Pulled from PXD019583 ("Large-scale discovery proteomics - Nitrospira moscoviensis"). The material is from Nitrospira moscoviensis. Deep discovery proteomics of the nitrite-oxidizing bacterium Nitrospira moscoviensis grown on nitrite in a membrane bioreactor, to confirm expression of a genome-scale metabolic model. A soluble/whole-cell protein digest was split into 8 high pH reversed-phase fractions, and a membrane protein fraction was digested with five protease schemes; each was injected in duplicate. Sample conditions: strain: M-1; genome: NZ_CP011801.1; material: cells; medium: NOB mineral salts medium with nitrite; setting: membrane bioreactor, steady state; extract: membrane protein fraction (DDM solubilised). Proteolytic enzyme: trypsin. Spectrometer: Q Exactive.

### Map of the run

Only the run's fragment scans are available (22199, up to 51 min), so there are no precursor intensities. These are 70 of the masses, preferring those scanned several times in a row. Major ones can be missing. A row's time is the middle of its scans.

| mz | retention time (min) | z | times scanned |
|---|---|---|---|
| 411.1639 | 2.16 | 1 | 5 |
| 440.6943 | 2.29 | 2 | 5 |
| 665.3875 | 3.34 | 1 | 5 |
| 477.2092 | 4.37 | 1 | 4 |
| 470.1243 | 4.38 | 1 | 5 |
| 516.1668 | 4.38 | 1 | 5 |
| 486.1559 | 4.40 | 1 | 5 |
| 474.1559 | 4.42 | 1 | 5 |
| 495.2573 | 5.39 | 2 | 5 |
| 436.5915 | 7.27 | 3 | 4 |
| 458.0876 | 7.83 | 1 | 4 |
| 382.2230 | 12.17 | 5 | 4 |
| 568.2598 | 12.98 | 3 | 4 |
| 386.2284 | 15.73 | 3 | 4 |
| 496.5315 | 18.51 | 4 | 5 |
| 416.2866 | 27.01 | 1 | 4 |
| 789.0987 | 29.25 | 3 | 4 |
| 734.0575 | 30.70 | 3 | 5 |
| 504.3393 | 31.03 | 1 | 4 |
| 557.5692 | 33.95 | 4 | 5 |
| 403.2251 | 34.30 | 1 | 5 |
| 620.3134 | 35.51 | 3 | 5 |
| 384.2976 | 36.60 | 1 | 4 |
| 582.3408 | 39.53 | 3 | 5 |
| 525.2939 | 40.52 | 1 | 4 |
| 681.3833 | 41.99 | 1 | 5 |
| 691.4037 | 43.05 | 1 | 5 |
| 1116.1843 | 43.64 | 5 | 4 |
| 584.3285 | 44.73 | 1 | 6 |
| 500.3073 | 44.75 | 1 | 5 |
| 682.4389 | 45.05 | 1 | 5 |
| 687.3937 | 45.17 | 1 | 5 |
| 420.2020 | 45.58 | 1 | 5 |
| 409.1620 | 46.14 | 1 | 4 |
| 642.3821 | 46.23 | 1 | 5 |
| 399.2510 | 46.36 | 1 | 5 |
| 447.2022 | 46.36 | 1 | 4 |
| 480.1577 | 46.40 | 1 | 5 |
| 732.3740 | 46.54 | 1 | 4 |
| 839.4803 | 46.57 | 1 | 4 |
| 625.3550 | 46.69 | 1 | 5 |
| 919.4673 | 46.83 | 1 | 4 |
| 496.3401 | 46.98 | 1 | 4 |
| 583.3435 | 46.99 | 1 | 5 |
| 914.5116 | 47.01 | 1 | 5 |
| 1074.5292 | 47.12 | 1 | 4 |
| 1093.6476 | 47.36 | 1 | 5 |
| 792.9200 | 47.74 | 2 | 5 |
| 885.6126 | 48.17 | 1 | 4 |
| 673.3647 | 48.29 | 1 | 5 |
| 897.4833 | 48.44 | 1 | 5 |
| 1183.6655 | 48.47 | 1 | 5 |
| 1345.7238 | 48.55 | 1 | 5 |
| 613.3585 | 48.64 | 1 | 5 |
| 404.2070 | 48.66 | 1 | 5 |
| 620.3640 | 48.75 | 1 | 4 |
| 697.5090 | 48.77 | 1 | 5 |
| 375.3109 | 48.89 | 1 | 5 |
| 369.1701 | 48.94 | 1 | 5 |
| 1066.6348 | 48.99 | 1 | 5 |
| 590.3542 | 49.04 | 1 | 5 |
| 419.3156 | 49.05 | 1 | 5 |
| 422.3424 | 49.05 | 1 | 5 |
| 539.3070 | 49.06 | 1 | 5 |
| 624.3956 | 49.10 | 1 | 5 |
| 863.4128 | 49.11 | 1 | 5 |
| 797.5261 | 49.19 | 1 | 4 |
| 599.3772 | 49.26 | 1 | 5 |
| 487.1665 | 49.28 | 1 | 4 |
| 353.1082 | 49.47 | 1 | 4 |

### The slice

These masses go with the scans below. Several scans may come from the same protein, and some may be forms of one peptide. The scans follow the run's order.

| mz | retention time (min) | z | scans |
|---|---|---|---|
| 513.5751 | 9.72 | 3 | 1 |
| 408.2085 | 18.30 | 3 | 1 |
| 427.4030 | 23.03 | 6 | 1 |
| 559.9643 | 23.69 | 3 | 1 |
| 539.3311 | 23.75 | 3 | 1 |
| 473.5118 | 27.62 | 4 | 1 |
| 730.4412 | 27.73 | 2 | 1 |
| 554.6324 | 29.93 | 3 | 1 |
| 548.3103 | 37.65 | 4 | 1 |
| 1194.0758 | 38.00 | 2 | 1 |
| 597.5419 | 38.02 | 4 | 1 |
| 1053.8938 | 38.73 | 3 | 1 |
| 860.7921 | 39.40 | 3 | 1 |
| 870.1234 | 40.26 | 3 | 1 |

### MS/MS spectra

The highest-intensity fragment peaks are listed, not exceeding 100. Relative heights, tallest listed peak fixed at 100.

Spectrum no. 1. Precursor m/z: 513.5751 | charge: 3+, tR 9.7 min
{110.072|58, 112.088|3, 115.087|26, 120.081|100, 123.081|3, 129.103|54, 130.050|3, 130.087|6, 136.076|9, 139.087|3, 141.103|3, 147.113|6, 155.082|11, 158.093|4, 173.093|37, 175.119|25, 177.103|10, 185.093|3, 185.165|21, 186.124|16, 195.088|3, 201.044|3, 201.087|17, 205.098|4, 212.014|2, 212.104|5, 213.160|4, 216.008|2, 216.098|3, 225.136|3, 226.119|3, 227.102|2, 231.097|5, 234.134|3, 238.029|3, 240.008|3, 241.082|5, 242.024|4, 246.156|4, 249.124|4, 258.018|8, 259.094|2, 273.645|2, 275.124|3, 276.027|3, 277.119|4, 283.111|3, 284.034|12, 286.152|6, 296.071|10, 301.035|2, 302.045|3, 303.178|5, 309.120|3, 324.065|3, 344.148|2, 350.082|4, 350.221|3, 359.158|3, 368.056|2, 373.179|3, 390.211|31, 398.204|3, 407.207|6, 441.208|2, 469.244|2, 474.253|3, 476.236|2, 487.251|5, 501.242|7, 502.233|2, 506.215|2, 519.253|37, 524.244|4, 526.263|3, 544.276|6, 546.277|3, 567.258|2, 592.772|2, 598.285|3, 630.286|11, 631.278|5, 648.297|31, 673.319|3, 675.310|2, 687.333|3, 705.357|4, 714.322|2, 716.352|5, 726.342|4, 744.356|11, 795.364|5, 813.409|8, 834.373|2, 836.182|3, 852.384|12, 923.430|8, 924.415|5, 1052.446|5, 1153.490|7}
Potential peptides:
* AEGKTEAGFEESQR (confidence 0.99)
Ions assigned: Imm-F 120.08 | a2 173.09 | y4 519.25 | y5 648.30 | y3 390.21 | y1 175.12 | b2 201.09 | int GK 186.12 | y7 852.38 | b8 744.36 | y5-H2O 630.29 | int GF-CO 177.10 | y8 923.43 | y4-H2O 501.24 | y2-NH3 286.15 | int TE 231.10 | y6 795.36 | b5 487.25 | y2 303.18 | int EE-H2O 241.08 | int FE-CO 249.12 | b8-H2O 726.34 | int GF 205.10 | y1-NH3 158.09 | int FE 277.12 | y3-NH3 373.18 | Imm-R-NH3 112.09 | int SQ 216.10 | int TEAG 359.16 | b6-H2O 598.29 | b7 687.33 | b4-NH3^2 185.09 | b5-H2O 469.24 | int EE 259.09 | y7-H2O 834.37

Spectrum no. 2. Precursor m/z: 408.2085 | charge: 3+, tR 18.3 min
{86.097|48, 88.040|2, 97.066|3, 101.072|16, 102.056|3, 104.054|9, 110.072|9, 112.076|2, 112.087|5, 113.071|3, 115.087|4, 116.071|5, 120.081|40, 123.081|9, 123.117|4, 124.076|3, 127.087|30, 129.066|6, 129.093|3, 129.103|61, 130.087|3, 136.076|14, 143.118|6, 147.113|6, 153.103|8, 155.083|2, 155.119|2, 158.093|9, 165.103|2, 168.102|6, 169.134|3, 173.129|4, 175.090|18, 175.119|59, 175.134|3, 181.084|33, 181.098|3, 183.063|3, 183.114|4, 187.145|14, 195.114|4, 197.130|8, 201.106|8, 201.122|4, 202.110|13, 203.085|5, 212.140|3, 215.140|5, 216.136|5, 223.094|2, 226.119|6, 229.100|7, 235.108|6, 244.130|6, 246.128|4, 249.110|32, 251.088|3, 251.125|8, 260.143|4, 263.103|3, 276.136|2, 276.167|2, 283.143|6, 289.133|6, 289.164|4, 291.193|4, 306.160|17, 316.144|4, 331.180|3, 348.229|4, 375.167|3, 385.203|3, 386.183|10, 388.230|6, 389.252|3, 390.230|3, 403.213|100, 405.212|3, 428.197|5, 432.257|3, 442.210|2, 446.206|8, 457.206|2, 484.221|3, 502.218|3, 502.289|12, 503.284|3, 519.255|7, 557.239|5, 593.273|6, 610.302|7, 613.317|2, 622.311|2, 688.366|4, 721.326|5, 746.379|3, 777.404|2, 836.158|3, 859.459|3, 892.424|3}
Potential peptides:
* AMKDFQVPMR (confidence 0.99)
Ions assigned: y3 403.21 | y1 175.12 | Imm-F 120.08 | a2 175.09 | y2 306.16 | Imm-Q 101.07 | y3^2 202.11 | y3-NH3 386.18 | y1-NH3 158.09 | Imm-M 104.05 | b4 446.21 | int KDFQ 519.26 | b5 593.27 | y2-NH3 289.13 | b6 721.33 | Imm-R-NH3 112.09 | b2 203.09 | b4-H2O 428.20 | y3-H2O 385.20 | y7 892.42 | b3 331.18 | int MKD 375.17 | y5-NH3 613.32 | Imm-D 88.04 | y6 777.40
Probably mixed in: EIVTISKIDDKVGGR [z=4] - y3 289.16 | y4 388.23 | y7 746.38 | y8 859.46

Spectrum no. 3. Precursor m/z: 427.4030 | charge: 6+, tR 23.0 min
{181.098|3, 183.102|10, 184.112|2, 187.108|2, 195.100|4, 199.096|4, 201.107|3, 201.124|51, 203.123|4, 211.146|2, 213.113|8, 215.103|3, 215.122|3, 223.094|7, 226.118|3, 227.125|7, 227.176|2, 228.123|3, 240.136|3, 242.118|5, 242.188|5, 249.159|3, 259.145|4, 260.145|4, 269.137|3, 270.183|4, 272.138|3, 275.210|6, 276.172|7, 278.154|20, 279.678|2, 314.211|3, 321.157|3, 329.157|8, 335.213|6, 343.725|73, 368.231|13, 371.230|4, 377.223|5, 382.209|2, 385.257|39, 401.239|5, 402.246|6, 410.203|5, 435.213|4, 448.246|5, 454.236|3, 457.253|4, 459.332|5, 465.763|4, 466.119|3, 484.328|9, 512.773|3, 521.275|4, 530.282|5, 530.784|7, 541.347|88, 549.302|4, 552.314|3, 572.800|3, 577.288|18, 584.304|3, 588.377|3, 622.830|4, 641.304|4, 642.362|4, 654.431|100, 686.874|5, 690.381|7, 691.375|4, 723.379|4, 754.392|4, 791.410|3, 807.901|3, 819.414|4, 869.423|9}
Potential peptides: none found
Several fragments fit a peptide of similar m/z: SLLGVPLR [z=2] - b2 201.12 | b4 371.23 | y3 385.26 | y4 484.33 | y5 541.35 | y6 654.43

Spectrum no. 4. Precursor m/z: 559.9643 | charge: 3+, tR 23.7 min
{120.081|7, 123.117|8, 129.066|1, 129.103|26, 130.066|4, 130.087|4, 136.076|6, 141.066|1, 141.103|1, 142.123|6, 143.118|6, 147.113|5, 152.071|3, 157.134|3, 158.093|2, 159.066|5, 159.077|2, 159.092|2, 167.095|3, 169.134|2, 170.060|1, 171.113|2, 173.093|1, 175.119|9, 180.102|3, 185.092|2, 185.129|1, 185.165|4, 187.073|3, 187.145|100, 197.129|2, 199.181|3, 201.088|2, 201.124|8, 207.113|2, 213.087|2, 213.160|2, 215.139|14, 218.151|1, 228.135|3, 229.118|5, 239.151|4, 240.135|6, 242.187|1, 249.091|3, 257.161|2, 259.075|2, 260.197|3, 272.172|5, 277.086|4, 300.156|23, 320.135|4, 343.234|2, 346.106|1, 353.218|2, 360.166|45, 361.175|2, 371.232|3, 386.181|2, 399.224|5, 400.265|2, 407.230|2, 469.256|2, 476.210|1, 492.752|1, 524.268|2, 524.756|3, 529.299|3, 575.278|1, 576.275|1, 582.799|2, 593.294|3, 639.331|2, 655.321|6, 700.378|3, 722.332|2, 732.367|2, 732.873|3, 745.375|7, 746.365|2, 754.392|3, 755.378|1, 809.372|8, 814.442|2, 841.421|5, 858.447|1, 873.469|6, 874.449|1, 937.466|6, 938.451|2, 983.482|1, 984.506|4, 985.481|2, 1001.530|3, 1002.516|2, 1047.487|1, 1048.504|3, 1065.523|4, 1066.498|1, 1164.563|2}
Potential peptides:
* TIADLVQKSEGEM[+15.9949]LK (confidence 0.99)
Ions assigned: a2 187.15 | y1-H2O 129.10 | int IAD 300.16 | b2 215.14 | y7 809.37 | y7-CH4SO 745.38 | y8 937.47 | y8-CH4SO 873.47 | y1 147.11 | int ADLV 399.22 | y1-NH3 130.09 | y9 1065.52 | y13-CH4SO^2 700.38 | y9-NH3^2 524.76 | y9-CH4SO 1001.53 | y5 593.29 | y13^2 isotope 732.87 | y9-NH3 1048.50 | y5-CH4SO 529.30 | y2 260.20 | y9-H2O^2 524.27 | b2-H2O 197.13 | y3 407.23 | y3-CH4SO 343.23 | y6 722.33 | y13^2 732.37 | y10^2 582.80 | y11^2 639.33 | y2-H2O 242.19 | y5-NH3 576.28 | y5-H2O 575.28

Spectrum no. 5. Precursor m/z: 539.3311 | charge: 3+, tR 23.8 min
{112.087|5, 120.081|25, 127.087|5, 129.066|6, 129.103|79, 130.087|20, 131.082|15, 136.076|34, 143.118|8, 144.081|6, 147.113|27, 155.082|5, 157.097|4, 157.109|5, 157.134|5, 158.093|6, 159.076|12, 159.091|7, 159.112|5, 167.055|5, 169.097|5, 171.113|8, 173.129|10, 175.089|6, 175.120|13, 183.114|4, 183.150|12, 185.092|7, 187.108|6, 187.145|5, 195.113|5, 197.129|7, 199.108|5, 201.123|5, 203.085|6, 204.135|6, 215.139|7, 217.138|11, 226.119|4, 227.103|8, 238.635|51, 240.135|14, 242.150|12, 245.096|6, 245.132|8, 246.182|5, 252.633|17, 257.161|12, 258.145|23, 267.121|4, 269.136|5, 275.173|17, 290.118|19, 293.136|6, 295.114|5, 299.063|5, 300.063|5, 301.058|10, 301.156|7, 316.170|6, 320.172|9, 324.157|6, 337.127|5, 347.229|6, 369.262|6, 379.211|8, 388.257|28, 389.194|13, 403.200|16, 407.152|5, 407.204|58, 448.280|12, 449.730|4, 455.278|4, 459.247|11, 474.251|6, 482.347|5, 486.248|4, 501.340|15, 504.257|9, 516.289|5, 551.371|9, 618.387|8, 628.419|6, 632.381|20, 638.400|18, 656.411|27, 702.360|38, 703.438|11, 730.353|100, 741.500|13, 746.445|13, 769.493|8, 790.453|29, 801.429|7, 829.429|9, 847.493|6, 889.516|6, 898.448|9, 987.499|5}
Potential peptides:
* RVLLSSLTGAAVTTVK (confidence 0.90)
Ions assigned: y1-H2O 129.10 | y1 147.11 | b6 656.41 | y1-NH3 130.09 | b6-H2O 638.40 | a7 741.50 | y8 746.45 | y4 448.28 | b5-H2O 551.37 | b7 769.49 | y6 618.39 | b3 369.26 | y3 347.23 | a6 628.42 | y9 847.49 | b4 482.35 | y2 246.18 | Imm-R-NH3 112.09 | b9-H2O^2 455.28
Probably mixed in: RYSPPEVSAMILQK [z=3] - y2 275.17 | b2 320.17 | y3 388.26 | b3 407.20 | y4 501.34 | b4 504.26 | y5 632.38 | b6 730.35 | y7 790.45 | b7 829.43 | y8 889.52 | b9 987.50

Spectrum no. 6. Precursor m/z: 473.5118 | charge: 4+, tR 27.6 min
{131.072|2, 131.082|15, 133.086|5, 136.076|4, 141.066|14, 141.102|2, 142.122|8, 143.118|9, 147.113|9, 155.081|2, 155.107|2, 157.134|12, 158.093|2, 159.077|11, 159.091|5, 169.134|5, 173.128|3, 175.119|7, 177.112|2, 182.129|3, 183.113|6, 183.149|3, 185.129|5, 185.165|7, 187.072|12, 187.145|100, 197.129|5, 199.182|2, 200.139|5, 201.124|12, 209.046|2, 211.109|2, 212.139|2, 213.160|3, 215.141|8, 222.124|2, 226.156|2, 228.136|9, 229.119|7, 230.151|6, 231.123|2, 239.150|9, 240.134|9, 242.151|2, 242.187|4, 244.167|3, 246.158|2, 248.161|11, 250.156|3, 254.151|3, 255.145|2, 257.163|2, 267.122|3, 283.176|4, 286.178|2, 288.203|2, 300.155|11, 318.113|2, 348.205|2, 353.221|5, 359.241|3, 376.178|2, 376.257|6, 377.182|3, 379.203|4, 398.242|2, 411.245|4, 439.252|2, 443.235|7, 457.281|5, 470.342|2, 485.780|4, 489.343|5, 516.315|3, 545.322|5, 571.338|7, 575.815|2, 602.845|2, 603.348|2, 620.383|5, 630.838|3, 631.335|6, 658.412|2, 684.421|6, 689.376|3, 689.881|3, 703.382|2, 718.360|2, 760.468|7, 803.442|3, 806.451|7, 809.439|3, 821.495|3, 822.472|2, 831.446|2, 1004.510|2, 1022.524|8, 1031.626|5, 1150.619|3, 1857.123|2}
Against scan 4, this peptide measures about 213.15 Da heavier. The peaks in common include scan 4's b2 and y1. Shifted by that mass, divided by the ion's charge: scan 4's y3 to 620.38 (y5 here), y5 to 806.45 (y7 here), y7 to 1022.52 (y9 here), y8 to 1150.62 (y10 here), y10^2 to 689.38 (y12^2 here).
Potential peptides:
* TIADLVQKSEGEMLKTK (confidence 0.99)
Ions assigned: a2 187.15 | int IAD 300.16 | y2 248.16 | y1 147.11 | b2 215.14 | y9 1022.52 | y7 806.45 | y3 376.26 | y11-NH3^2 631.34 | y2-H2O 230.15 | y5 620.38 | b2-H2O 197.13 | y4 489.34 | y14^2 803.44 | y12^2 isotope 689.88 | y12^2 689.38 | y10 1150.62 | y11-H2O^2 630.84 | y5-NH3 603.35 | y10^2 575.82 | int GEM 318.11 | y9-H2O 1004.51 | b3 286.18

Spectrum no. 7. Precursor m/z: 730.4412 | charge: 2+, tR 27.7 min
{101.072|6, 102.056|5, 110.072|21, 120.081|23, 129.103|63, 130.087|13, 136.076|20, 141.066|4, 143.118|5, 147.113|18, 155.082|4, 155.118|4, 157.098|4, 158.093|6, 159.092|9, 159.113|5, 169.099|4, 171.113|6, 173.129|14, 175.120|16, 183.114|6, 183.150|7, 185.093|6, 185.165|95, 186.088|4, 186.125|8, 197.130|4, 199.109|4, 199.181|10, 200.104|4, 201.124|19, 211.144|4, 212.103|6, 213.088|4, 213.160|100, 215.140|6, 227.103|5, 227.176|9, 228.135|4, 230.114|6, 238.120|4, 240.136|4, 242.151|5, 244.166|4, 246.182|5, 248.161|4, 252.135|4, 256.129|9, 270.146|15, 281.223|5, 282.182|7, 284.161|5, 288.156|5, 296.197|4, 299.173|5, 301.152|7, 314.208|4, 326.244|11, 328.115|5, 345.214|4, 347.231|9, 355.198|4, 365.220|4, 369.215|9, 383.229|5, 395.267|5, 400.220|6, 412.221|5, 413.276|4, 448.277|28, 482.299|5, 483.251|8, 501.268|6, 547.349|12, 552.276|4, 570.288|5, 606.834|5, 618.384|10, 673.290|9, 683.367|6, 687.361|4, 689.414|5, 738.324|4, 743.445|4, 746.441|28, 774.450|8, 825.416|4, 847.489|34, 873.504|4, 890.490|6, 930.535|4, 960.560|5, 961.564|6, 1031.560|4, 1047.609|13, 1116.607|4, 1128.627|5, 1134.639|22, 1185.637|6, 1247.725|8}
Against scan 5, the neutral mass is about 156.10 Da lighter. Shared peaks include scan 5's y1, y2, y3, y4, y6, y8 and y9. Moved by the same mass: that scan's b3 to 213.16 (b2 here), b4 to 326.24 (b3 here).
Potential peptides:
* VLLSSLTGAAVTTVK (confidence 0.99)
Ions assigned: b2 213.16 | a2 185.17 | y1-H2O 129.10 | y9 847.49 | y8 746.44 | y4 448.28 | y12 1134.64 | int LS 201.12 | y1 147.11 | int LSS-H2O 270.15 | int LS-CO 173.13 | y1-NH3 130.09 | y11 1047.61 | y5 547.35 | b3 326.24 | y6 618.38 | int LL-CO 199.18 | y3 347.23 | int LL 227.18 | y13 1247.73 | int TGAA 301.15 | int AV 171.11 | int LS-H2O 183.11 | int LT 215.14 | int TGA-H2O 212.10 | int TGA 230.11 | y7 689.41 | y2 246.18 | b5-H2O 482.30 | int AV-CO 143.12 | int GAAV 299.17 | b4-H2O 395.27 | int LSS 288.16 | int AAV 242.15 | y7^2 345.21 | int LLS-H2O 296.20 | int LLS 314.21 | b4 413.28 | int GAA 200.10 | int LT-H2O 197.13

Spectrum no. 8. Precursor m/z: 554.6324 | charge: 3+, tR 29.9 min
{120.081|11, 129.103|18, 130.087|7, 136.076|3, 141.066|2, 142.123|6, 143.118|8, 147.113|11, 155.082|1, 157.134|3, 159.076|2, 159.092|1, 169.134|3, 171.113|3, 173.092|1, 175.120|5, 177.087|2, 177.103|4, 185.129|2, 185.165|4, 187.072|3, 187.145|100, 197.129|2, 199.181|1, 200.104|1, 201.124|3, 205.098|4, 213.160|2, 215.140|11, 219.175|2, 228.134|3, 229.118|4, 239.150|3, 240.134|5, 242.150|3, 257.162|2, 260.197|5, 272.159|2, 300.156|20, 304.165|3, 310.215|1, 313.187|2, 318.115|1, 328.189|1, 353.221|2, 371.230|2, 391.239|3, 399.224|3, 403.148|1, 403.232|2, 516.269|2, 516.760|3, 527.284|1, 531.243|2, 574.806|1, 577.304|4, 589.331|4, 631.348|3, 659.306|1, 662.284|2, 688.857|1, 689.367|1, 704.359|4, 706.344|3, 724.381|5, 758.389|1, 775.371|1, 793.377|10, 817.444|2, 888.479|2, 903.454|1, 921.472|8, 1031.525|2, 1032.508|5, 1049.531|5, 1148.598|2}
Relative to scan 4, the neutral mass is about 16.00 Da lighter. Recurring here: that scan's b2, y1 and y2. Shifted by that mass: scan 4's y3 to 391.24, y5 to 577.30, y6 to 706.34, y7 to 793.38, y8 to 921.47.
Potential peptides:
* TIADLVQKSEGEMLK (confidence 0.99)
Ions assigned: a2 187.15 | int IAD 300.16 | y1-H2O 129.10 | y1 147.11 | b2 215.14 | y7 793.38 | y8 921.47 | y1-NH3 130.09 | y2 260.20 | y9-NH3 1032.51 | y9 1049.53 | y13^2 724.38 | int DL 229.12 | int LV-CO 185.17 | y5 577.30 | y3 391.24 | int ADLV 399.22 | int VQ 228.13 | int AD 187.07 | int DL-CO 201.12 | y9-NH3^2 516.76 | int IA-CO 157.13 | y6 706.34 | y11^2 631.35 | y9-H2O^2 516.27 | b2-H2O 197.13 | int IA 185.13 | y9-H2O 1031.53 | int QK 257.16 | int LV 213.16 | y10 1148.60 | int AD-CO 159.08 | y7-H2O 775.37 | y12^2 688.86 | y10^2 574.81 | y8-H2O 903.45 | int SEGE 403.15 | int GEM 318.12 | b14^2 758.39 | int DLV 328.19

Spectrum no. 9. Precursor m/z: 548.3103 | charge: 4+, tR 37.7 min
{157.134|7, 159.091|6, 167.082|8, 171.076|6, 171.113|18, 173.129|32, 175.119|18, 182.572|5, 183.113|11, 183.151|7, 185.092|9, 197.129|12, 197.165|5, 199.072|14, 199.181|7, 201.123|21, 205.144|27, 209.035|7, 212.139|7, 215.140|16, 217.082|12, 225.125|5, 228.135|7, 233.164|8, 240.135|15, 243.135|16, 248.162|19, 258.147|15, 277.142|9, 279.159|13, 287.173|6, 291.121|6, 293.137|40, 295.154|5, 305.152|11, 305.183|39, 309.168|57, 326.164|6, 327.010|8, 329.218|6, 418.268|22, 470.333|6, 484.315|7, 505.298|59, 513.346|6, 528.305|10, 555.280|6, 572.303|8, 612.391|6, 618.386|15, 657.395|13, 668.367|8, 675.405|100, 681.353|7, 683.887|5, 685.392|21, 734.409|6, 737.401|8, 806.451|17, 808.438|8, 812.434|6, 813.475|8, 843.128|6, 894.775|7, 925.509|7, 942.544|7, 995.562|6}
Potential peptides:
* KSLNEIKEILSEMGLSLGTK (confidence 0.99)
Ions assigned: y7 675.41 | y5 505.30 | y3 305.18 | y4 418.27 | b6 685.39 | y4-NH3^2 201.12 | y2 248.16 | int GL 171.11 | y8 806.45 | int EI 243.14 | int EI-CO 215.14 | int KE-H2O 240.14 | y6 618.39 | int KE 258.15 | int SE-H2O 199.07 | y7-H2O 657.40 | int SE 217.08 | b9^2 528.31 | b7 813.48 | b5 572.30 | b6-NH3 668.37 | b8-NH3 925.51 | int IKEI 484.32 | int LN 228.14 | y3-H2O 287.17 | b5-NH3 555.28 | b3 329.22 | b12-H2O^2 683.89 | int EI-H2O 225.13

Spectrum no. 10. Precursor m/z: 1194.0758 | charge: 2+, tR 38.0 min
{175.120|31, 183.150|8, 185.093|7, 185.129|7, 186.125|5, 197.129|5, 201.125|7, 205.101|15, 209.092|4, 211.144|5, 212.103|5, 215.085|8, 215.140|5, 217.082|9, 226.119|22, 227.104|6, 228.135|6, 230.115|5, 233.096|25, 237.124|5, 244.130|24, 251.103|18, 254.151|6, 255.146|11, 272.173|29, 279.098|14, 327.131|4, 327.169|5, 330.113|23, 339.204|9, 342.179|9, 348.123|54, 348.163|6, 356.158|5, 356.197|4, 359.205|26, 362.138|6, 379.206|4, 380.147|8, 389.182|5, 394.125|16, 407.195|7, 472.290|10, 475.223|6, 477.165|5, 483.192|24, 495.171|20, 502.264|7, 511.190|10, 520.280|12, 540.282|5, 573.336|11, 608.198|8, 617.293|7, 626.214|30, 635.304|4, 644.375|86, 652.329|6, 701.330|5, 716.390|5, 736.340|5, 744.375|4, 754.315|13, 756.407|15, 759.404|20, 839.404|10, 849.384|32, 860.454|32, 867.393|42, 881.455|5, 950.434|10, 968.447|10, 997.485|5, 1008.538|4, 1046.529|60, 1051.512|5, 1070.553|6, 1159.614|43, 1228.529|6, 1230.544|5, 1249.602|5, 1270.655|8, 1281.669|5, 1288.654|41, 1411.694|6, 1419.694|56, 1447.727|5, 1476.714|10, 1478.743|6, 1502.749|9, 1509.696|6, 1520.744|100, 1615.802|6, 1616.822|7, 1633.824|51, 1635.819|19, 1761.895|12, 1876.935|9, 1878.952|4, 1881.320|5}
Potential peptides:
* MTDYDKLTMEIWTDATISPR (confidence 0.99)
Ions assigned: y13 1520.74 | y6 644.38 | y9 1046.53 | y12 1419.69 | b3 348.12 | y14 1633.82 | y10 1159.61 | b7 867.39 | y11 1288.65 | y8 860.45 | b7-H2O 849.38 | y1 175.12 | b5 626.21 | y2 272.17 | y3 359.21 | b2 233.10 | a4 483.19 | int DK 244.13 | b3-H2O 330.11 | int TDYD 495.17 | y7 759.40 | int DY-CO 251.10 | int DYD 394.13 | a2 205.10 | int DY 279.10 | b6 754.32 | int YDKL 520.28 | y2-NH3 255.15 | y5 573.34 | b4 511.19 | y4 472.29 | a7 839.40 | b8 968.45 | b8-H2O 950.43 | int TD 217.08 | y16 1876.94 | y3-NH3 342.18 | y13-H2O 1502.75 | int TDY 380.15 | b2-H2O 215.09 | y11-H2O 1270.66 | b5-H2O 608.20 | int IS 201.13 | y14-NH3 1616.82 | int YDK 407.20 | int SP 185.09 | int LTME 475.22 | int TME 362.14 | b10 1228.53 | y14-H2O 1615.80 | b12-H2O 1509.70 | int LT-H2O 197.13 | int LT 215.14 | y15^2 881.46

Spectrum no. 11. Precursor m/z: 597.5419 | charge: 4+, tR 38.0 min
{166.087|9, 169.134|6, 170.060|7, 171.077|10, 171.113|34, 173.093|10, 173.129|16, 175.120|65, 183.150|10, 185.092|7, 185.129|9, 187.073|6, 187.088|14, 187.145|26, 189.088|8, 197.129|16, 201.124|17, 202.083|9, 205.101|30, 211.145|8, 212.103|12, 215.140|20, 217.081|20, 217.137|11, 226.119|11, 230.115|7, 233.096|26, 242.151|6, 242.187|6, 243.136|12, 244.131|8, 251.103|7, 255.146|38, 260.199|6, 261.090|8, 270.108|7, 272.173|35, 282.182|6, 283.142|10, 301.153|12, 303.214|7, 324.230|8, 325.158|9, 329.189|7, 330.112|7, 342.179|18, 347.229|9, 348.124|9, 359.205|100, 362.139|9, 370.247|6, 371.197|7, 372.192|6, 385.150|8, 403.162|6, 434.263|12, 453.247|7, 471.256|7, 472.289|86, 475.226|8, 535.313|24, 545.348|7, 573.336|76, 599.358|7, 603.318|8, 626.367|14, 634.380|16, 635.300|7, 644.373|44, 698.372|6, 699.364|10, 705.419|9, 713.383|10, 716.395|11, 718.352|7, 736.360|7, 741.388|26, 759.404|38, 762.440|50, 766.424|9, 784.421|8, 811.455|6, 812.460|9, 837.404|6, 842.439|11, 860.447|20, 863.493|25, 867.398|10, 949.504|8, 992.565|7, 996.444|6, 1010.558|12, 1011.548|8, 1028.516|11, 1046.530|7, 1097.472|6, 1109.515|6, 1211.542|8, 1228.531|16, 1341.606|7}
The same neutral mass as scan 10, at another charge and at about the same time. The peaks in common include that scan's y2, y3, y4, y5, y6, y7, y8 and y9.
Potential peptides:
* MTDYDKLTMEIWTDATISPR (confidence 0.90)
Ions assigned: y3 359.21 | y4 472.29 | y5 573.34 | y1 175.12 | y6 644.37 | y7 759.40 | y2-NH3 255.15 | y2 272.17 | a2 205.10 | b2 233.10 | y7-H2O 741.39 | int LT-CO 187.15 | y8 860.45 | int LT 215.14 | int TD 217.08 | y3-NH3 342.18 | int IS 201.12 | int IS-CO 173.13 | b10 1228.53 | int LT-H2O 197.13 | y6-H2O 626.37 | int EI 243.14 | y8-H2O 842.44 | y9-H2O 1028.52 | b7 867.40 | int AT 173.09 | int TME 362.14 | b3 348.12 | int ME 261.09 | int LTME 475.23 | int WTD-H2O 385.15 | int DK 244.13 | int TD-CO 189.09 | y7-H2O^2 371.20 | int SP 185.09 | b3-H2O 330.11 | b11 1341.61 | y9 1046.53 | int KL 242.19 | int DA 187.07 | int WTD 403.16

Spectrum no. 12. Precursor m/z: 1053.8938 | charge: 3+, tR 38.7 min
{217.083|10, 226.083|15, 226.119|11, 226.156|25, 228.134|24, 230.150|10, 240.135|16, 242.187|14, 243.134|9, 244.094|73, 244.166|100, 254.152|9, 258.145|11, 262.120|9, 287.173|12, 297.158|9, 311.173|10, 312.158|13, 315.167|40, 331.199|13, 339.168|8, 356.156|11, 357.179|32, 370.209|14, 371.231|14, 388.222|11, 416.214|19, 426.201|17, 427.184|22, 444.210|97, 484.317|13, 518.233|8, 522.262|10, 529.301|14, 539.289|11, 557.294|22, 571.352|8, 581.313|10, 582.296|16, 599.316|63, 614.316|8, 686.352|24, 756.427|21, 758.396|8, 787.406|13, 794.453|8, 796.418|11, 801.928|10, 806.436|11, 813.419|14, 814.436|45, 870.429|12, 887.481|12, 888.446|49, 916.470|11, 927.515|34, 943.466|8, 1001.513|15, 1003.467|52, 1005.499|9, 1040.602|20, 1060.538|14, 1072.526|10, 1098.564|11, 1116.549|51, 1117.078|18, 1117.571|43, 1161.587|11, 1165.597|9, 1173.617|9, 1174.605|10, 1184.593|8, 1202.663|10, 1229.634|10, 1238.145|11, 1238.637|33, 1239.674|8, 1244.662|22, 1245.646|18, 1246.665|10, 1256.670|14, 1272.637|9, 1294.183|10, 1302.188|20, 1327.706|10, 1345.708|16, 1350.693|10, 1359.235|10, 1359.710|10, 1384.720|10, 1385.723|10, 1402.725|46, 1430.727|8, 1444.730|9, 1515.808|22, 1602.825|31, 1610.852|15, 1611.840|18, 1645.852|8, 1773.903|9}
Potential peptides:
* SLNEIKEILSEMGLSLGTKIDTTSPNGSPK (confidence 0.99)
Ions assigned: y2 244.17 | b4 444.21 | int NE 244.09 | y6 599.32 | y10 1003.47 | y11 1116.55 | y9 888.45 | y14 1402.73 | b7 814.44 | y22^2 isotope 1117.57 | b3 315.17 | b8 927.52 | int LNE 357.18 | y16 1602.83 | y2-H2O 226.16 | y7 686.35 | int LN 228.13 | y12 1244.66 | b4-NH3 427.18 | y15 1515.81 | b5 557.29 | y25^2 1302.19 | b9 1040.60 | a4 416.21 | y22^2 1117.08 | b4-H2O 426.20 | int KE-H2O 240.14 | y6-NH3 582.30 | y13 1345.71 | int NE-H2O 226.08 | y21^2 1060.54 | a5 529.30 | b11 1256.67 | y4-H2O 370.21 | int EIK 371.23 | int IK 242.19 | int IKEI 484.32 | y8 787.41 | y3 331.20 | y9-H2O 870.43 | a3 287.17 | y11-H2O 1098.56 | b5-H2O 539.29 | int SPNG 356.16 | int KE 258.15 | y4 388.22 | y24^2 1238.15 | b7-H2O 796.42 | int TK 230.15 | y24-NH3^2 1229.63 | y14-H2O isotope 1385.72 | int SE 217.08 | y6-H2O 581.31 | y14-H2O 1384.72 | y13-H2O 1327.71 | y16^2 801.93 | b3-H2O 297.16 | b24-NH3^2 1272.64 | int EI 243.13 | b13 1444.73 | y23^2 1173.62 | y15^2 758.40 | y12-NH3^2 614.32 | int LNE-H2O 339.17

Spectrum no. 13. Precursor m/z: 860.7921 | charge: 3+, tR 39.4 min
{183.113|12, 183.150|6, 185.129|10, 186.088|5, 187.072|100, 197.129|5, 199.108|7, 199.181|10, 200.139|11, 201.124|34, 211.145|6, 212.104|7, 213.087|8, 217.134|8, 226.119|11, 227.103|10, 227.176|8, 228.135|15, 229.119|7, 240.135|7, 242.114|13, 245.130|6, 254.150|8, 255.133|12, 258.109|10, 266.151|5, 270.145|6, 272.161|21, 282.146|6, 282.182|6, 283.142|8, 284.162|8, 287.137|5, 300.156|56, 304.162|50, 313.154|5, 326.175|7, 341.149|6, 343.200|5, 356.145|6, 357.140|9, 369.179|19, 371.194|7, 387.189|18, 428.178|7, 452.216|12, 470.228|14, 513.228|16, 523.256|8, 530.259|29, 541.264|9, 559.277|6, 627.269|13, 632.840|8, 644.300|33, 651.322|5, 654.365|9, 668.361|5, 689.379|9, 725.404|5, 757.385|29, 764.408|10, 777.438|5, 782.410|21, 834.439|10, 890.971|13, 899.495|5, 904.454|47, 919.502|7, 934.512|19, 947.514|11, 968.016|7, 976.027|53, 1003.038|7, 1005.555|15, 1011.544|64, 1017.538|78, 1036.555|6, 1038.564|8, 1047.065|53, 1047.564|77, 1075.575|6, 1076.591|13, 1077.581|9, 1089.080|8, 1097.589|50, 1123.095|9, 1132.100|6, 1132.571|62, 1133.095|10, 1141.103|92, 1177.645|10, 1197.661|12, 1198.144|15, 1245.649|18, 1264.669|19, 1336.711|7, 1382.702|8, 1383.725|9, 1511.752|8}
Potential peptides:
* DALSTAAGILREHIDIFINPEER (confidence 0.99)
Ions assigned: b2 187.07 | y20^2 1141.10 | y8 1017.54 | y18^2 isotope 1047.56 | y17^2 1011.54 | y9 1132.57 | b3 300.16 | y18^2 1047.07 | y16^2 976.03 | y19^2 1097.59 | y2 304.16 | y7 904.45 | int LS 201.12 | y5 644.30 | y6 757.39 | y4 530.26 | b15^2 782.41 | a3 272.16 | b4-H2O 369.18 | y10 1245.65 | b4 387.19 | y4-NH3 513.23 | int IN 228.14 | b5-H2O 470.23 | y14^2 890.97 | y5-NH3 627.27 | int LS-H2O 183.11 | int IN-CO 200.14 | y15^2 947.51 | int PE 227.10 | int IL-CO 199.18 | int AL 185.13 | b6-H2O 541.26 | y11 1382.70 | y19-NH3^2 1089.08 | y12 1511.75 | int IL 227.18 | y17-NH3^2 1003.04 | int ID 229.12 | int PE-CO 199.11 | int NP 212.10 | int NPE 341.15 | b6 559.28 | b3-H2O 282.15 | y20-H2O^2 1132.10 | int PEE 356.15 | b13^2 668.36 | y2-NH3 287.14

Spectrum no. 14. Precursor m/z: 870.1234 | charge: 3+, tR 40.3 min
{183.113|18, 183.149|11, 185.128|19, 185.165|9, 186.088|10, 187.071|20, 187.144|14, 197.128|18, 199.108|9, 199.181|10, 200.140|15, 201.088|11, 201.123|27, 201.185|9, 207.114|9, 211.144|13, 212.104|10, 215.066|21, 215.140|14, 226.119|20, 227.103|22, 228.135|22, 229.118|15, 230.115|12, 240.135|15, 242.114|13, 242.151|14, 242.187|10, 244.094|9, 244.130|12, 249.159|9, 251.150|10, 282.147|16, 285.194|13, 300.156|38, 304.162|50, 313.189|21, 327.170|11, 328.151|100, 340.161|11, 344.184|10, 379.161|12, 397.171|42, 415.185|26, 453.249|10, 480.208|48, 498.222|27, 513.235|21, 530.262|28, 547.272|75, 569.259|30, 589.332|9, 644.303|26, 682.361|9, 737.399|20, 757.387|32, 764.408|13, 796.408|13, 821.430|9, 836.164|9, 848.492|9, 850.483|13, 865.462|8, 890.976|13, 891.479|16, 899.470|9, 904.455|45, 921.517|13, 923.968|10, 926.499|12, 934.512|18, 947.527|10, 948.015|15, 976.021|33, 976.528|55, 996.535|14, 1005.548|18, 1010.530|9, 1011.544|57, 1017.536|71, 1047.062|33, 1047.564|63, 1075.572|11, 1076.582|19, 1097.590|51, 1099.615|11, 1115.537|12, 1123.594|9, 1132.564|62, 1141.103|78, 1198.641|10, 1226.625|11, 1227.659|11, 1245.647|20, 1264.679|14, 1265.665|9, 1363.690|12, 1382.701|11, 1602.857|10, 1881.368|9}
Relative to scan 13, the neutral mass is about 27.99 Da heavier. Shared peaks include scan 13's y10, y11, y14^2, y15^2, y16^2, y17^2, y18^2 and y20^2. Moved by the same mass, divided by the ion's charge: scan 13's b2 to 215.07, b3 to 328.15, b4 to 415.19, b13^2 to 682.36, b15^2 to 796.41.
Potential peptides:
* [+27.9949]-DALSTAAGILREHIDIFINPEER (confidence 0.90)
Ions assigned: b3 328.15 | y20^2 1141.10 | y8 1017.54 | y18^2 isotope 1047.56 | y9 1132.56 | y17^2 1011.54 | y16^2 isotope 976.53 | b11 1097.59 | y2 304.16 | y7 904.46 | b4-H2O 397.17 | a3 300.16 | y18^2 1047.06 | y16^2 976.02 | y6 757.39 | b6-H2O 569.26 | y4 530.26 | int LS 201.12 | b5-H2O 498.22 | b4 415.19 | y5 644.30 | int PE 227.10 | int IN 228.14 | int AAGI 313.19 | b2 215.07 | y4-NH3 513.24 | a2 187.07 | y10 1245.65 | int TAA-H2O 226.12 | int AL 185.13 | int LS-H2O 183.11 | y14^2 isotope 891.48 | int IN-CO 200.14 | int ID 229.12 | int AGI 242.15 | b15^2 796.41 | y14^2 890.98 | int TAA 244.13 | b17^2 926.50 | y9-NH3 1115.54 | b13 1363.69 | y10-H2O 1227.66 | y11 1382.70 | b12 1226.63 | int HI 251.15 | a12 1198.64 | int NP 212.10 | y15^2 947.53 | b13^2 682.36 | int PE-CO 199.11

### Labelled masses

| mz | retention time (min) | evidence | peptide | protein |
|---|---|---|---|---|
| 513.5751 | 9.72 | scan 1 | AEGKTEAGFEESQR | rpoA |
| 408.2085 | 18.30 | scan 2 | AMKDFQVPMR | rpoA |
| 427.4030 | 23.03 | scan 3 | unknown | - |
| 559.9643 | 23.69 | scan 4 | TIADLVQKSEGEM[+15.9949]LK | rpoA |
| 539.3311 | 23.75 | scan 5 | RVLLSSLTGAAVTTVK | rpoA |
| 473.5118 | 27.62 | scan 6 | TIADLVQKSEGEMLKTK | rpoA |
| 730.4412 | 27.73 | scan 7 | VLLSSLTGAAVTTVK | rpoA |
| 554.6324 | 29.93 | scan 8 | TIADLVQKSEGEMLK | rpoA |
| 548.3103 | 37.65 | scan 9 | KSLNEIKEILSEMGLSLGTK | rpoA |
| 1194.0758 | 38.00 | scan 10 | MTDYDKLTMEIWTDATISPR | rpoA |
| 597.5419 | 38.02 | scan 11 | MTDYDKLTMEIWTDATISPR | rpoA |
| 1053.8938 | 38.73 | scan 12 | SLNEIKEILSEMGLSLGTKIDTTSPNGSPK | rpoA |
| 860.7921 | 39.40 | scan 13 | DALSTAAGILREHIDIFINPEER | rpoA |
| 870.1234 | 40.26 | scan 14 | [+27.9949]-DALSTAAGILREHIDIFINPEER | rpoA |

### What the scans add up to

- Scans 1, 2, 4, 5, 6, 7, 8, 9, 10, 11, 12, 13 and 14: 10 peptides of DNA-directed RNA polymerase subunit alpha (rpoA, A0A0K2G9L2). These scans cover residues 4-13, 47-62, 193-249, 279-295 and 300-330 of its 332 residues.